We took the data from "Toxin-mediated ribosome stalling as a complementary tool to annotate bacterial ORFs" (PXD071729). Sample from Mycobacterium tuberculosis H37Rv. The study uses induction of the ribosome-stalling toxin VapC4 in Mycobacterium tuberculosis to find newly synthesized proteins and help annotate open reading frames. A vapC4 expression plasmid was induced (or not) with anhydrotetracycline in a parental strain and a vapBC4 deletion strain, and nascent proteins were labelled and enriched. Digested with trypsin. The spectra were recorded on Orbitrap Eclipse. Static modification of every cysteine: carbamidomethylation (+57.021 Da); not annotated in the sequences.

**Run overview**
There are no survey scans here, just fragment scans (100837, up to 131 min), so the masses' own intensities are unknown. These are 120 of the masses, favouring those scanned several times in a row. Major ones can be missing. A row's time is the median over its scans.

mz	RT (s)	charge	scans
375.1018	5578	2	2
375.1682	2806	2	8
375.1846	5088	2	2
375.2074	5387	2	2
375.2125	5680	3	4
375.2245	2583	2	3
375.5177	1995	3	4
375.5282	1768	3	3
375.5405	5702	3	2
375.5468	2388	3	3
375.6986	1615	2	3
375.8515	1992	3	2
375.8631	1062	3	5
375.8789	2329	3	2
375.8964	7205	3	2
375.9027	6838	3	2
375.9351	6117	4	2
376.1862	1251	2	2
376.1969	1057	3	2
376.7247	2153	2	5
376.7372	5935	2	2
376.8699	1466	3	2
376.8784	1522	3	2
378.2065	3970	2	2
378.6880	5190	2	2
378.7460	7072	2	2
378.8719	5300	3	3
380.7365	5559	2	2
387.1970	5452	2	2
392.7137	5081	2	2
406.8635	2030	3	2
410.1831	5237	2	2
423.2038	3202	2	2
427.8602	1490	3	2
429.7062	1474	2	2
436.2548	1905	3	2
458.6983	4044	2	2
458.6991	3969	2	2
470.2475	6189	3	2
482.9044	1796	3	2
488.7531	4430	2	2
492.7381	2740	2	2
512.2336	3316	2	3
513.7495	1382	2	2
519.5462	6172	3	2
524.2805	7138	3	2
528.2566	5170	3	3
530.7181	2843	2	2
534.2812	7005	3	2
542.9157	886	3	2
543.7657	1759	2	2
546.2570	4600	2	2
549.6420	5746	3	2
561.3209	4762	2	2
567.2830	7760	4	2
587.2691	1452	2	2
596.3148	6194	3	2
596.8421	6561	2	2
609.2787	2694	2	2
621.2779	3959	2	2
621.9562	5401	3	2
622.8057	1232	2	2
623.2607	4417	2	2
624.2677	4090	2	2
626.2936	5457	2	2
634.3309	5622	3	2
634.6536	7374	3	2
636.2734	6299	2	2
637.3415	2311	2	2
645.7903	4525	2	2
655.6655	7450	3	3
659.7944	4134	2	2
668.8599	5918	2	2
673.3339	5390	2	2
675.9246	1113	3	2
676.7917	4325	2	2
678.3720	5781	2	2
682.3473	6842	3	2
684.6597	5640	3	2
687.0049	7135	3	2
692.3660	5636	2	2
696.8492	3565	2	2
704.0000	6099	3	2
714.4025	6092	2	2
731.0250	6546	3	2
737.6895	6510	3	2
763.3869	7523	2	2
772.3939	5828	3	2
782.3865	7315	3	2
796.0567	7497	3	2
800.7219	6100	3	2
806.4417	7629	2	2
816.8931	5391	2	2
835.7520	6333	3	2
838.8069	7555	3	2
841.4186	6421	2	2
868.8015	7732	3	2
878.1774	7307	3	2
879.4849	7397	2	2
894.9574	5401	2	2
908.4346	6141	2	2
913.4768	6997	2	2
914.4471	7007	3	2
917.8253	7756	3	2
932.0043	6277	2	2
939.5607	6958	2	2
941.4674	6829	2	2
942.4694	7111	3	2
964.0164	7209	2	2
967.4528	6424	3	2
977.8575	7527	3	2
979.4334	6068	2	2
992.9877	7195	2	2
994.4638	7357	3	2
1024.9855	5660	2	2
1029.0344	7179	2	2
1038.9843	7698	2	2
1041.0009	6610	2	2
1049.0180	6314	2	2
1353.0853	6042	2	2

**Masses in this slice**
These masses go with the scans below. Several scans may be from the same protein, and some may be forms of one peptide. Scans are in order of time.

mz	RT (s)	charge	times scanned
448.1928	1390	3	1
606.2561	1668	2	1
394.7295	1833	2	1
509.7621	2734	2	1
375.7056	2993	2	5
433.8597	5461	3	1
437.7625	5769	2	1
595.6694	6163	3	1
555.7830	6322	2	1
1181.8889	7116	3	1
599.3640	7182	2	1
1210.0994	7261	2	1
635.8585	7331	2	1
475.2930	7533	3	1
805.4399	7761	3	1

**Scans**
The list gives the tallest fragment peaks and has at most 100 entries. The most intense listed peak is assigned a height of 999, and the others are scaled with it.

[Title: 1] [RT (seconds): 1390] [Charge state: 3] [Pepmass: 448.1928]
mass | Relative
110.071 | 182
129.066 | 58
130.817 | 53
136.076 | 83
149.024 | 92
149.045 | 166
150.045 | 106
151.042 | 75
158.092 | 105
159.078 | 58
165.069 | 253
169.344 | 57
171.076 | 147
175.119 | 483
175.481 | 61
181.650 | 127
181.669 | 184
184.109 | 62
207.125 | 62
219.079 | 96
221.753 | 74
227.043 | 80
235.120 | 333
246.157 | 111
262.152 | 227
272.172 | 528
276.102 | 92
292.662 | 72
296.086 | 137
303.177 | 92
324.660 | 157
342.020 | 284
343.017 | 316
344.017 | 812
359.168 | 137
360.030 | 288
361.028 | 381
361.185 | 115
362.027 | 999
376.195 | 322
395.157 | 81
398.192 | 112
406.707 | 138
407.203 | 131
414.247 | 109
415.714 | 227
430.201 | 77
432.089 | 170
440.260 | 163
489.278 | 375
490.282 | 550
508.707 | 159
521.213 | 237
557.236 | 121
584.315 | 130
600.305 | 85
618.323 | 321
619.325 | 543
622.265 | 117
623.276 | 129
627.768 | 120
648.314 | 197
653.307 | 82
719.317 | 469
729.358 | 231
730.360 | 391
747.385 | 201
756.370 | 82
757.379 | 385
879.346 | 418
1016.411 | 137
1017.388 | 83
Assigned peaks:
* 175.119 = y1 +R
* 361.185 = y3 +GE
* 521.213 = y4 +C
* 622.265 = y5 +T
* 719.317 = y6 +P
* 879.346 = y7 +C
* 1016.411 = y8 +H
* 508.707 = y8^2+
* 557.236 = y9^2+ +P
* 129.066 = b2 +AG
* 158.092 = y1-17
* 110.071 = imm. H
Candidate: AGTPHCPTCGER
Confidence: 0.99

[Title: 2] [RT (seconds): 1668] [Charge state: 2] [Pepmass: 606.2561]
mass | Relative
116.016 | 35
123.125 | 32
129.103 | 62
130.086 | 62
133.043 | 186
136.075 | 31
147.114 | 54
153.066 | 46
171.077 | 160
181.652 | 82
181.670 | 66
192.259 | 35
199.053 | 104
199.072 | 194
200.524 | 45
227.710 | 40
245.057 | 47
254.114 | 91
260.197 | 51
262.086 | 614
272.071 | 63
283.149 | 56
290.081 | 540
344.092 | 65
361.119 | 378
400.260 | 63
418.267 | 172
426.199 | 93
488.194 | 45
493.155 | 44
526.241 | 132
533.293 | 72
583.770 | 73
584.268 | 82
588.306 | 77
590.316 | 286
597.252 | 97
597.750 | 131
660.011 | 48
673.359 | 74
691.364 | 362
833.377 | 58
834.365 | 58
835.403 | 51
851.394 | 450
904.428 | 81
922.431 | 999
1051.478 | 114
Assigned peaks:
* 147.114 = y1 +K
* 260.197 = y2 +I
* 418.267 = y4 +GT
* 533.293 = y5 +D
* 590.316 = y6 +G
* 691.364 = y7 +T
* 851.394 = y8 +C
* 426.199 = y8^2+
* 922.431 = y9 +A
* 1051.478 = y10 +E
* 526.241 = y10^2+
* 290.081 = b2 +CE
* 361.119 = b3 +A
* 129.103 = y1-18
* 130.086 = y1-17
* 400.260 = y4-18
* 673.359 = y7-18
* 833.377 = y8-18
* 834.365 = y8-17
* 904.428 = y9-18
* 272.071 = b2-18
* 133.043 = a1
* 262.086 = a2
* 597.252 = precursor-18^2+
* 597.750 = precursor-17^2+
Candidate: CEACTGDGTIK
Confidence: 0.99

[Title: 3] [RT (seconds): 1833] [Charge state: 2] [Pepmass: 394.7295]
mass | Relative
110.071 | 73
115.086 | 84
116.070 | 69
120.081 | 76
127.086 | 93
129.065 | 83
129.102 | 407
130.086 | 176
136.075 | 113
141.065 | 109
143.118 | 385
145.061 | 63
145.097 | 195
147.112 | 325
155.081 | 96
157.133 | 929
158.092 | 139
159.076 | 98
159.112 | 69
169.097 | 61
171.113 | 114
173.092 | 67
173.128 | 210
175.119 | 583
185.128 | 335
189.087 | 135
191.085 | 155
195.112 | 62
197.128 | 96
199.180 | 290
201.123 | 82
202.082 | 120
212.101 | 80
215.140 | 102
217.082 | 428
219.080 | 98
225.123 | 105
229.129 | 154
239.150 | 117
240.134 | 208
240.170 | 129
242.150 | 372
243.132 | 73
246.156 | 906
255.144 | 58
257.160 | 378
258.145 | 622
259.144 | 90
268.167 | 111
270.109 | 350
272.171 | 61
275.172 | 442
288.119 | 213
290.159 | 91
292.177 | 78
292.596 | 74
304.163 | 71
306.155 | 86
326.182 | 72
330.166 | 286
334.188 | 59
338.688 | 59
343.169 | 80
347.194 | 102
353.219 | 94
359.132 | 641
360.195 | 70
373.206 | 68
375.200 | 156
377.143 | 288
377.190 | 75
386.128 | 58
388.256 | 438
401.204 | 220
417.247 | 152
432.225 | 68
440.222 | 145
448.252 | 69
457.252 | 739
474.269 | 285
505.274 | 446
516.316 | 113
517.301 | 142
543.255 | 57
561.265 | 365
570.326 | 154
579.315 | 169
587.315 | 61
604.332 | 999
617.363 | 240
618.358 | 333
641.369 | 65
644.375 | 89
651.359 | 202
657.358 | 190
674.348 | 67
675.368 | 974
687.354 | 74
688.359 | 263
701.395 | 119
Assigned peaks:
* 147.112 = y1 +K
* 275.172 = y2 +Q
* 388.256 = y3 +L
* 517.301 = y4 +E
* 604.332 = y5 +S
* 675.368 = y6 +A
* 185.128 = b2 +LA
* 401.204 = b4 +SE
* 129.102 = y1-18
* 130.086 = y1-17
* 257.160 = y2-18
* 258.145 = y2-17
* 657.358 = y6-18
* 157.133 = a2
* 373.206 = a4
* 270.109 = internal-ASE-18
* 288.119 = internal-ASE
* 330.166 = internal-SEL
Candidate: LASELQK
Confidence: 0.99

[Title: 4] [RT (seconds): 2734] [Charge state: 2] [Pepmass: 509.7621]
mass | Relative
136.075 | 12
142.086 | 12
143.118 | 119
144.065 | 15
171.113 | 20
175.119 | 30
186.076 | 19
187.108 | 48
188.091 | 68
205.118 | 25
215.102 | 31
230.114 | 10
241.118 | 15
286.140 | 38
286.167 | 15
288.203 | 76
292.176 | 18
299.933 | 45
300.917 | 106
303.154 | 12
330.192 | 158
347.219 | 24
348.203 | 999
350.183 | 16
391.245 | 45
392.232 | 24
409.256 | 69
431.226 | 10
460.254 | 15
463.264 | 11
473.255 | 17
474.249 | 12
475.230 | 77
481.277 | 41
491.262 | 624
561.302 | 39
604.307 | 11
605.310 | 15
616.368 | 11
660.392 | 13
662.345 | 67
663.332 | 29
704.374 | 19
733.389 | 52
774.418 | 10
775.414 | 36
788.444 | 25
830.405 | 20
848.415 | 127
Assigned peaks:
* 175.119 = y1 +R
* 288.203 = y2 +L
* 460.254 = y4 +GD
* 561.302 = y5 +T
* 662.345 = y6 +T
* 733.389 = y7 +A
* 848.415 = y8 +D
* 171.113 = b2 +GI
* 286.140 = b3 +D
* 830.405 = y8-18
* 143.118 = a2
Candidate: GIDATTGDLR
Confidence: 0.99

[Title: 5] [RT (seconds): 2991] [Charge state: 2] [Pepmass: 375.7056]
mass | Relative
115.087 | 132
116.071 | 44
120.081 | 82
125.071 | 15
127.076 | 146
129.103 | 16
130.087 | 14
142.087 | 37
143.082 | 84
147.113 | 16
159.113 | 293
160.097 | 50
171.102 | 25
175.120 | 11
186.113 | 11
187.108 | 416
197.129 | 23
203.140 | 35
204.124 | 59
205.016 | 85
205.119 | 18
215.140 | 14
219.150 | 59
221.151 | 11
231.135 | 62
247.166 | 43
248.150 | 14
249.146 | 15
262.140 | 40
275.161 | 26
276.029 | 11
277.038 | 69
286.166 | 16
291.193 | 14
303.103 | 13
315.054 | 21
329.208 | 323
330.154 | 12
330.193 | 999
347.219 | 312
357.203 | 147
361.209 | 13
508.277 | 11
Assigned peaks: nothing assigned
Candidate: not identified

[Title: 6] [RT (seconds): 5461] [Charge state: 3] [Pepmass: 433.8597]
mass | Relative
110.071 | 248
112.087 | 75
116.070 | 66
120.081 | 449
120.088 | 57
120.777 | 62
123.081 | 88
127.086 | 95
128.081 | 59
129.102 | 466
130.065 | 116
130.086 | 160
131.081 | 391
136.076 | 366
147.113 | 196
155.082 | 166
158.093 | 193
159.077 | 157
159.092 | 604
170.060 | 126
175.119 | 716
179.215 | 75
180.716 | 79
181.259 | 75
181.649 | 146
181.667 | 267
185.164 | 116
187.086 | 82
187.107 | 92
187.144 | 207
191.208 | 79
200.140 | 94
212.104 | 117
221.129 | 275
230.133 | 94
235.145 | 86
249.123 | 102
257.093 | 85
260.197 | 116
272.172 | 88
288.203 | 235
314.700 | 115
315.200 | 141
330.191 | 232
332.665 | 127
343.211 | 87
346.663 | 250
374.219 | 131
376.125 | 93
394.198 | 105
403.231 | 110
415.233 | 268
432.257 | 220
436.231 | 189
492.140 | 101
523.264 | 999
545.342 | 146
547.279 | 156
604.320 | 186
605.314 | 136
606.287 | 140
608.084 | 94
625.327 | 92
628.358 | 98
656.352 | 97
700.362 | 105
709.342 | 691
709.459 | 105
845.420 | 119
Assigned peaks: nothing assigned
Candidate: unassigned

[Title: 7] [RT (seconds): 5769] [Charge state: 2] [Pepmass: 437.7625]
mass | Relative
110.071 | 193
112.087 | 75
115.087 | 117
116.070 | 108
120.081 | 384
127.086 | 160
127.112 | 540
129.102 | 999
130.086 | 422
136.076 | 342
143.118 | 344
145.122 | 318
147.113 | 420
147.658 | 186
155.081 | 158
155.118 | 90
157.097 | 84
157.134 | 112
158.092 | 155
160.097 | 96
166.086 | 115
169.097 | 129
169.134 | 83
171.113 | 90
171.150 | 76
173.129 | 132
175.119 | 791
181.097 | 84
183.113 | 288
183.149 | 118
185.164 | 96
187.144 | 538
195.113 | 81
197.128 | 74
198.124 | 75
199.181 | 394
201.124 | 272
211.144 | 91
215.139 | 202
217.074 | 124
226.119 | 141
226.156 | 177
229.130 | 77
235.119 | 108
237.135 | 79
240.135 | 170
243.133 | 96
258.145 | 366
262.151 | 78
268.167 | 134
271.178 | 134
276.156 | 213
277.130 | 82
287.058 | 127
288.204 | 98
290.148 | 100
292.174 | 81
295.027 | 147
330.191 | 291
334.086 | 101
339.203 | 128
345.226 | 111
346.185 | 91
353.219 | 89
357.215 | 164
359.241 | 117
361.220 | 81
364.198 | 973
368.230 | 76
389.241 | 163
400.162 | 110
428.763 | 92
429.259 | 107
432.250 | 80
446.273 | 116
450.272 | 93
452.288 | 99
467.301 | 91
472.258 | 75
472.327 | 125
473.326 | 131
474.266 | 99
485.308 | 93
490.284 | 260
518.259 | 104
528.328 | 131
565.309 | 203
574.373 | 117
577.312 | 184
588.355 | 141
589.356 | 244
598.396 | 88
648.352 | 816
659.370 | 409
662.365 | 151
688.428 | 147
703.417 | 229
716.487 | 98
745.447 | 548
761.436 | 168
Assigned peaks:
* 175.119 = y1 +R
* 359.241 = y3 +IA
* 446.273 = y4 +S
* 577.312 = y5 +M
* 648.352 = y6 +A
* 761.436 = y7 +I
* 158.092 = y1-17
* 229.130 = y2-17
* 199.181 = a2
* 428.763 = precursor-18^2+
* 112.087 = imm. R-17
Candidate: IIAMSIAR
Confidence: 0.99
Probably co-isolated: KGVVTLEK [z=2] - y1 147.113, y2 276.156, y3 389.241, b5 485.308, y5 589.356, b6 598.396, y6 688.428, y7 745.447

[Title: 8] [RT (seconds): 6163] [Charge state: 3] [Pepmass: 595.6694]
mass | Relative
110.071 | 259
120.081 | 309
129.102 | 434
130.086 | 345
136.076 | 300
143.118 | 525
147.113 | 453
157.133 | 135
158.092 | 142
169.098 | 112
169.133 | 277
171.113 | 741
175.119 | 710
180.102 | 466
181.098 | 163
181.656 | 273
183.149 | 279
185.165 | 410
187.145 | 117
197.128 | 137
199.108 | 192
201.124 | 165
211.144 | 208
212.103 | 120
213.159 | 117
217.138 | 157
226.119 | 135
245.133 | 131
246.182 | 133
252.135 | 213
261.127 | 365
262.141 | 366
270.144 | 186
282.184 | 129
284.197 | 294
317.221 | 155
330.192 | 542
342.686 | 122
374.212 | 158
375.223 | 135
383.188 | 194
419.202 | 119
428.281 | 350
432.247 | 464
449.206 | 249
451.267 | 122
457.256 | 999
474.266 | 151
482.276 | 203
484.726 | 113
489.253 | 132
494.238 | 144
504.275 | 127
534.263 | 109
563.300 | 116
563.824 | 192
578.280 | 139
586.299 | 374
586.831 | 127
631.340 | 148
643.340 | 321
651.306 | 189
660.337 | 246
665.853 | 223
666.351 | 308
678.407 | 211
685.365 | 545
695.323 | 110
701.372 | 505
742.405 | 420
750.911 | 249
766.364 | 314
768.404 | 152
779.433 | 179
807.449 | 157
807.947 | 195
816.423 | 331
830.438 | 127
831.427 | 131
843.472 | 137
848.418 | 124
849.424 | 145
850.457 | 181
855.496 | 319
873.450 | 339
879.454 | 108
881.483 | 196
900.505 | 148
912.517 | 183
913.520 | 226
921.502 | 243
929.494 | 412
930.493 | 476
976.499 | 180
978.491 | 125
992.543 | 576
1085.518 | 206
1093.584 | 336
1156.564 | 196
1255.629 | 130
Assigned peaks: nothing assigned
Candidate: unidentified

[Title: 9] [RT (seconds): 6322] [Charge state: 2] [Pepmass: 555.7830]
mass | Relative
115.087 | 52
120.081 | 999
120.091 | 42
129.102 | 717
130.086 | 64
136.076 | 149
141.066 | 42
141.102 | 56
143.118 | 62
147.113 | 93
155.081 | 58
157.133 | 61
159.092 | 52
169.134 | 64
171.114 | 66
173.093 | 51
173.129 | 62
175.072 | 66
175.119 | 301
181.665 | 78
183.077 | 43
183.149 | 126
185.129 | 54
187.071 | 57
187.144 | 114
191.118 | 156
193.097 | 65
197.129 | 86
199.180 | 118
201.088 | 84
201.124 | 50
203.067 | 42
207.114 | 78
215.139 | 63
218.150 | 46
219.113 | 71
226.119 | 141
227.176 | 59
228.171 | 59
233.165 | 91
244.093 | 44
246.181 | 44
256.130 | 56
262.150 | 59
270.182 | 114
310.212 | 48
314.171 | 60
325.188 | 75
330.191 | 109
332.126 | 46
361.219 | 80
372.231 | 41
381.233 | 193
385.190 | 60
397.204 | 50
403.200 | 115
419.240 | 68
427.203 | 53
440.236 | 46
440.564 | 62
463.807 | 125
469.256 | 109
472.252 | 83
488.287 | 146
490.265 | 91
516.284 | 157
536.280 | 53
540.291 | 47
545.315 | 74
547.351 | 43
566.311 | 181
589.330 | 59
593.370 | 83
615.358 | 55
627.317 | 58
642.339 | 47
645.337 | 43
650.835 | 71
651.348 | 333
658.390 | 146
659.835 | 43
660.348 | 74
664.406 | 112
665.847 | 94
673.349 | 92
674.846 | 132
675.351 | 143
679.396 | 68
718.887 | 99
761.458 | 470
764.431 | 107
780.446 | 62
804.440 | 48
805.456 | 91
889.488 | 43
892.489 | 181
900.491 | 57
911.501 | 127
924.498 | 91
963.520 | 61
Assigned peaks:
* 175.119 = y1 +R
* 419.240 = y3 +PF
* 566.311 = y4 +F
* 679.396 = y5 +I
* 780.446 = y6 +T
* 924.498 = y8 +GS
* 187.071 = b2 +AD
* 244.093 = b3 +G
* 120.081 = imm. F
Candidate: ADGSTIFPFR
Confidence: 0.99

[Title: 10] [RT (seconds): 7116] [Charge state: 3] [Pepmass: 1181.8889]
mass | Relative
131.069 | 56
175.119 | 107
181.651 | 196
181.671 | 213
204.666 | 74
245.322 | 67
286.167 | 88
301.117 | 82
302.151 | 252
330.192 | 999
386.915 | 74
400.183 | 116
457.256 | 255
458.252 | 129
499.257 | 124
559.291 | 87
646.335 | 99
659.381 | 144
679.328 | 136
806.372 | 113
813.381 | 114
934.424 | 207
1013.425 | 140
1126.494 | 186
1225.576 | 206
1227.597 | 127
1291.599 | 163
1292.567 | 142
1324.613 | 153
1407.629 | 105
Assigned peaks:
* 302.151 = y2 +PW
* 458.252 = y3 +R
* 559.291 = y4 +T
* 646.335 = y5 +S
* 806.372 = y6 +C
* 934.424 = y7 +Q
* 1291.599 = y12
* 1013.425 = b8
* 1126.494 = b9 +I
* 1225.576 = b10 +V
* 1324.613 = b11 +V
* 301.117 = internal-DGQ
* 400.183 = internal-VDGQ
Candidate: VNPEFHCEIVVDGQVVVSQDGGSGVQCSTRPW with an M+1 precursor
Confidence: 0.90

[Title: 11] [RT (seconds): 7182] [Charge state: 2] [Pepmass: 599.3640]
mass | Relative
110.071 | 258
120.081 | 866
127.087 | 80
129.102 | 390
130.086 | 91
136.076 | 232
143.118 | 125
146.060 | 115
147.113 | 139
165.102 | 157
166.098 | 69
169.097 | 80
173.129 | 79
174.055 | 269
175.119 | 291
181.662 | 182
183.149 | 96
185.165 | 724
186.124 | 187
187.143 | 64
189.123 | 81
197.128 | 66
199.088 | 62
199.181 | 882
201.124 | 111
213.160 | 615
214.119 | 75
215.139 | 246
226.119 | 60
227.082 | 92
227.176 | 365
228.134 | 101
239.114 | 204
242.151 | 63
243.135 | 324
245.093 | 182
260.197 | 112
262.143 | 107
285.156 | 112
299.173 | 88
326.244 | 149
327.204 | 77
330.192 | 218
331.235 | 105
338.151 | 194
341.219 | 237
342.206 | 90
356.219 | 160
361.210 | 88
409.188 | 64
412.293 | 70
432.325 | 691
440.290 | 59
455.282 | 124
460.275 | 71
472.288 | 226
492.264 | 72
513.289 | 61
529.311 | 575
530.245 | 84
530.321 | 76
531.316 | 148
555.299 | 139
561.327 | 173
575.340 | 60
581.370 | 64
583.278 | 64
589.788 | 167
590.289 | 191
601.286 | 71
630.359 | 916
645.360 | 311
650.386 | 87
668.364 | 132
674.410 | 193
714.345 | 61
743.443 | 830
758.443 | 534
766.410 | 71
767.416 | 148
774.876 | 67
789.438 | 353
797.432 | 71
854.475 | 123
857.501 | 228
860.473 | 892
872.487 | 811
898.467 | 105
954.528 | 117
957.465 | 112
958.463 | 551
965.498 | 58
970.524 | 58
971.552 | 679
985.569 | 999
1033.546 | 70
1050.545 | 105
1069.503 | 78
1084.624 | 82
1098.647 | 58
Assigned peaks:
* 147.113 = y1 +K
* 262.143 = y2 +D
* 361.210 = y3 +V
* 531.316 = y5 +GL
* 645.360 = y6 +N
* 758.443 = y7 +I
* 857.501 = y8 +V
* 971.552 = y9 +N
* 1084.624 = y10 +L
* 227.176 = b2 +LL
* 341.219 = b3 +N
* 440.290 = b4 +V
* 129.102 = y1-18
* 130.086 = y1-17
* 954.528 = y9-17
* 650.386 = b6-17
* 199.181 = a2
* 412.293 = a4
Candidate: LLNVINGLVDK
Confidence: 0.99

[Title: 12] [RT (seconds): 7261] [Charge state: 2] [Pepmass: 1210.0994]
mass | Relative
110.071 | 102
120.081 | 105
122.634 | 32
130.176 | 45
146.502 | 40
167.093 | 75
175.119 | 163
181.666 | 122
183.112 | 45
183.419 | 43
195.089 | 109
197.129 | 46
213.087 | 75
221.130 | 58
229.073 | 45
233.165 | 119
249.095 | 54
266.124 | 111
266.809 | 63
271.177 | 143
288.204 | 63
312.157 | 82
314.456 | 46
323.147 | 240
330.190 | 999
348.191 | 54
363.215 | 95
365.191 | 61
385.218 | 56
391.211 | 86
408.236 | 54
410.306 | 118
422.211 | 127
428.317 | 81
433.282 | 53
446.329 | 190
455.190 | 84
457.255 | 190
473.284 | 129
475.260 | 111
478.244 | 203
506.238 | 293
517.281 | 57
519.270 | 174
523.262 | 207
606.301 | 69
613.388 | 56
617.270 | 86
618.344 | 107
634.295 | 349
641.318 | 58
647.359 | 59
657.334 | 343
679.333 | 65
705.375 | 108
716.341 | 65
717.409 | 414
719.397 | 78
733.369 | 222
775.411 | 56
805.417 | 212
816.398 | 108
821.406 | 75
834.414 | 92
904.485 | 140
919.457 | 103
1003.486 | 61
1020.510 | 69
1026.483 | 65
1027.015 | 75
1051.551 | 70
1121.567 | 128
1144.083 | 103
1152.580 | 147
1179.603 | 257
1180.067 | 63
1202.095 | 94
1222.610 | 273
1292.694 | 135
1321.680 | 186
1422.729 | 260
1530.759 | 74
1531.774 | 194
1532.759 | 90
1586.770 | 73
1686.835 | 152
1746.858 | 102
Assigned peaks:
* 175.119 = y1 +R
* 288.204 = y2 +I
* 473.284 = y4 +AN
* 717.409 = y6 +LM
* 919.457 = y8 +SD
* 1020.510 = y9 +T
* 1121.567 = y10 +T
* 1222.610 = y11 +T
* 1321.680 = y12 +V
* 1422.729 = y13 +T
* 1686.835 = y15 +TY
* 1152.580 = y21^2+
* 213.087 = b2 +DP
* 312.157 = b3 +V
* 506.238 = b5 +GH
* 634.295 = b6 +Q
* 733.369 = b7 +V
* 834.414 = b8 +T
* 271.177 = y2-17
* 385.218 = y3-17
* 1003.486 = y9-17
* 1144.083 = y21-17^2+
* 617.270 = b6-17
* 716.341 = b7-17
* 816.398 = b8-18
* 641.318 = b12-17^2+
* 478.244 = a5
* 606.301 = a6
* 323.147 = internal-GHQ
* 365.191 = internal-HQV
* 391.211 = internal-PVGH
* 519.270 = internal-PVGHQ
* 110.071 = imm. H
Candidate: DPVGHQVTYTVTTTSDLMANIR
Confidence: 0.99

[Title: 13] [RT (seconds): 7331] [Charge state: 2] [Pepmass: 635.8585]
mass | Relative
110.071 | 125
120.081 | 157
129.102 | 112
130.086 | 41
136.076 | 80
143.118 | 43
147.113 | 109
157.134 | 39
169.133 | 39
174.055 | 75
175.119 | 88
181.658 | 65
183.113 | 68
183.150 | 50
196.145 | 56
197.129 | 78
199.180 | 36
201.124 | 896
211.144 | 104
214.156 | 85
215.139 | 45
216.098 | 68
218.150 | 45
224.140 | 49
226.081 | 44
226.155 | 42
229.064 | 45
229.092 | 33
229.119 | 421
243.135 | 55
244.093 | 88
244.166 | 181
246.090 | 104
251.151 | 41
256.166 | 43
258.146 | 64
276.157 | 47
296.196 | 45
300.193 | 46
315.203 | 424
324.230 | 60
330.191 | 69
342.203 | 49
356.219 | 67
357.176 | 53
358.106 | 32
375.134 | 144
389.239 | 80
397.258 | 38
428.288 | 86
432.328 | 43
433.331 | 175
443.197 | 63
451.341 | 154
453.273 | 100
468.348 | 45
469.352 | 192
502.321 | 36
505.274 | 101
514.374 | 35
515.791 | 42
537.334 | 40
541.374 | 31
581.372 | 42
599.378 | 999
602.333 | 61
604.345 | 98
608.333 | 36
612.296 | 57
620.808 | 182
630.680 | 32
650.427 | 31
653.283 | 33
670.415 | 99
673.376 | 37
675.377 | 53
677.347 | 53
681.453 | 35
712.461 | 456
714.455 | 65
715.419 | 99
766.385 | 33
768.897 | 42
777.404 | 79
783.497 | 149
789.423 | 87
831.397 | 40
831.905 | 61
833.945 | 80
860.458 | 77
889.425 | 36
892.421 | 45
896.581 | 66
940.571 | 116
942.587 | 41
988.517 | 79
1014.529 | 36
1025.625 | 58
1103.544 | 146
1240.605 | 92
Assigned peaks:
* 147.113 = y1 +K
* 218.150 = y2 +A
* 315.203 = y3 +P
* 428.288 = y4 +L
* 541.374 = y5 +I
* 670.415 = y6 +E
* 783.497 = y7 +L
* 896.581 = y8 +L
* 1025.625 = y9 +E
* 246.090 = b2 +MN
* 375.134 = b3 +E
* 129.102 = y1-18
* 130.086 = y1-17
* 201.124 = y2-17
* 229.064 = b2-17
* 358.106 = b3-17
* 324.230 = internal-ILP
* 356.219 = internal-ELL
* 357.176 = internal-NEL
* 453.273 = internal-EILP
Candidate: MNELLEILPAK
Confidence: 0.99
Probably co-isolated: QLISLIHDQANAVQTTR [z=3] - y1 175.119, y4 505.274, y5 604.345, y6 675.377, y7 789.423, y8 860.458, y9 988.517, y10 1103.544, y11 1240.605

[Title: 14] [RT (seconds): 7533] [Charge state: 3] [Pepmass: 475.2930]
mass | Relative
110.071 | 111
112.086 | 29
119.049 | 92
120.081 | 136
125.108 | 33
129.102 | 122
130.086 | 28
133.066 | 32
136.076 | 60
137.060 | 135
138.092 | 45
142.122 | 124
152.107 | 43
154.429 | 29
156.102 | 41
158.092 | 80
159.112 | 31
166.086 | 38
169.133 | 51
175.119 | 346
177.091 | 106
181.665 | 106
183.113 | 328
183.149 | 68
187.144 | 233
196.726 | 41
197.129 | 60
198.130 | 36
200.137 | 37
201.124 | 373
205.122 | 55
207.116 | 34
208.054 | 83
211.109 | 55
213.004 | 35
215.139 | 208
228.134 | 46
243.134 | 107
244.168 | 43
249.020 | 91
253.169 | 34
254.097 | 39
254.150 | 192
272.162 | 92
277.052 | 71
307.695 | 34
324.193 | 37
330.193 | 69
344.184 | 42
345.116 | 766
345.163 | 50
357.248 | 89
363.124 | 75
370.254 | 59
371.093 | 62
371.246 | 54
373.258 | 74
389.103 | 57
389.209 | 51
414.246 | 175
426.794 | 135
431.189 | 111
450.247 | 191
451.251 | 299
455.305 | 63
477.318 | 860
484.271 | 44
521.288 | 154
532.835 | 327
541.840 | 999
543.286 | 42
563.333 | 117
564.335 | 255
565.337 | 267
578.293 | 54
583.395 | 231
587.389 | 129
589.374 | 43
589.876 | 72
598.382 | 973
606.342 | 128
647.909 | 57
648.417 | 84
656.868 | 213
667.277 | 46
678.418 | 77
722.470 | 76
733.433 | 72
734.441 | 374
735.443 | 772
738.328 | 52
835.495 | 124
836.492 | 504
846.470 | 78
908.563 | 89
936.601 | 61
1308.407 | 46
Assigned peaks:
* 175.119 = y1 +R
* 373.258 = y3 +VV
* 583.395 = y5 +PI
* 370.254 = y6^2+ +R
* 426.794 = y7^2+ +I
* 477.318 = y8^2+ +T
* 541.840 = y9^2+ +E
* 598.382 = y10^2+ +L
* 158.092 = y1-17
* 722.470 = y6-17
* 936.601 = y8-17
* 532.835 = y9-18^2+
* 589.374 = y10-18^2+
* 211.109 = b2-18
* 324.193 = b3-18
* 201.124 = a2
* 344.184 = internal-LET
* 112.086 = imm. R-17
Candidate: EVLETIRPIVVR
Confidence: 0.99

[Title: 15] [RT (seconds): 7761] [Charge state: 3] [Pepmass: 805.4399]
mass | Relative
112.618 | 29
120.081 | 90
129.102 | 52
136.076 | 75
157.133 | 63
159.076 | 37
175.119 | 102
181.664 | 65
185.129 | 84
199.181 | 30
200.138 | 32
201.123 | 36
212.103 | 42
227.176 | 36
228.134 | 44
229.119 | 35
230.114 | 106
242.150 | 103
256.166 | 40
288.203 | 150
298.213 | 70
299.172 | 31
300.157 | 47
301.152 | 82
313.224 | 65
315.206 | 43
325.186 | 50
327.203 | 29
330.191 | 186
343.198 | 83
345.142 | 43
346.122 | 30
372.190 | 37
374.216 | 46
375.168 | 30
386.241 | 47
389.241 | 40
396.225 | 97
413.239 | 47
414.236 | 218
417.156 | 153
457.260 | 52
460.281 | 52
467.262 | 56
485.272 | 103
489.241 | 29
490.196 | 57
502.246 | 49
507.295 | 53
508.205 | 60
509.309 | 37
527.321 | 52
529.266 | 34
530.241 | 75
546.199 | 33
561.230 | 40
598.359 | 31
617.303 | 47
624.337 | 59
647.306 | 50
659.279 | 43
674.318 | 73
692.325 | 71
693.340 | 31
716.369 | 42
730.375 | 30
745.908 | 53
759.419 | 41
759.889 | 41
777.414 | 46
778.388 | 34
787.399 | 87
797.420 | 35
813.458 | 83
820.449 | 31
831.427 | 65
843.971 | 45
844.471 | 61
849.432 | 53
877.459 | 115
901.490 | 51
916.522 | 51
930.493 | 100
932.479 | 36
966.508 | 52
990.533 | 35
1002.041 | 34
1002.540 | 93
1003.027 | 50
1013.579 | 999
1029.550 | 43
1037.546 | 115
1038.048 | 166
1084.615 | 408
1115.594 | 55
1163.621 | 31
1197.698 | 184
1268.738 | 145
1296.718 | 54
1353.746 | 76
Assigned peaks:
* 175.119 = y1 +R
* 374.216 = y3 +AQ
* 489.241 = y4 +D
* 617.303 = y5 +Q
* 730.375 = y6 +L
* 831.427 = y7 +T
* 930.493 = y8 +V
* 1029.550 = y9 +V
* 1296.718 = y12 +PGL
* 1353.746 = y13 +G
* 745.908 = y14^2+ +H
* 843.971 = y16^2+ +PV
* 966.508 = y18^2+ +MN
* 1002.041 = y19^2+ +A
* 1037.546 = y20^2+ +A
* 1115.594 = y22^2+ +GV
* 185.129 = b2 +LA
* 242.150 = b3 +G
* 157.133 = a2
* 844.471 = y16^2+ isotope
* 1038.048 = y20^2+ isotope
Candidate: LAGVAAMNPVHGPGLVVTLQDAQR
Confidence: 0.99
Probably co-isolated: SAAIAIAPGPFVIDIR [z=2] - b2 159.076, b3 230.114, y2 288.203, b4 343.198, b5 414.236, b6 527.321, b7 598.359, y8 916.522, y9 1013.579, y10 1084.615, y11 1197.698, y12 1268.738

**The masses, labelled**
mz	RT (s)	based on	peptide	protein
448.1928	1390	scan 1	AGTPHCPTCGER	uvrA
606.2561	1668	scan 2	CEACTGDGTIK	uvrA
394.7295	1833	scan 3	LASELQK	uvrA
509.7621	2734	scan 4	GIDATTGDLR	tam
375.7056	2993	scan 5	unknown	-
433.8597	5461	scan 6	unknown	-
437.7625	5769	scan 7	IIAMSIAR	Probable conserved membrane protein (L0T243)
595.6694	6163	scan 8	unknown	-
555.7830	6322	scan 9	ADGSTIFPFR	tam
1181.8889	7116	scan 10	VNPEFHCEIVVDGQVVVSQDGGSGVQCSTRPW with an M+1 precursor	Rv2576c
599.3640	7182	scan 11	LLNVINGLVDK	uvrA
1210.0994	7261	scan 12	DPVGHQVTYTVTTTSDLMANIR	Rv2576c
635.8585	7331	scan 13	MNELLEILPAK	sigD
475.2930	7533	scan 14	EVLETIRPIVVR	sigD
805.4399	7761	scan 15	LAGVAAMNPVHGPGLVVTLQDAQR	Probable conserved membrane protein (L0T243)

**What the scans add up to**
- Scans 1, 2, 3 and 11: 4 peptides of UvrABC system protein A (uvrA, P9WQK7). These scans cover residues 116-127, 753-763, 853-859 and 884-894 of its 972 residues.
- Scans 4 and 9: 2 peptides of Probable trans-aconitate 2-methyltransferase (tam, P9WGA3). These scans cover residues 73-82 and 236-245 of its 261 residues.
- Scans 7 and 15: 2 peptides of Probable conserved membrane protein (Rv0012, L0T243). These scans cover residues 106-129 and 173-180 of its 262 residues.
- Scans 10 and 12: 2 peptides of Uncharacterized protein Rv2576c (Rv2576c, P9WL83). These scans cover residues 46-67 and 123-154 of its 154 residues.
- Scans 13 and 14: 2 peptides of ECF RNA polymerase sigma factor SigD (sigD, P9WGG9). These scans cover residues 46-57 and 151-161 of its 212 residues.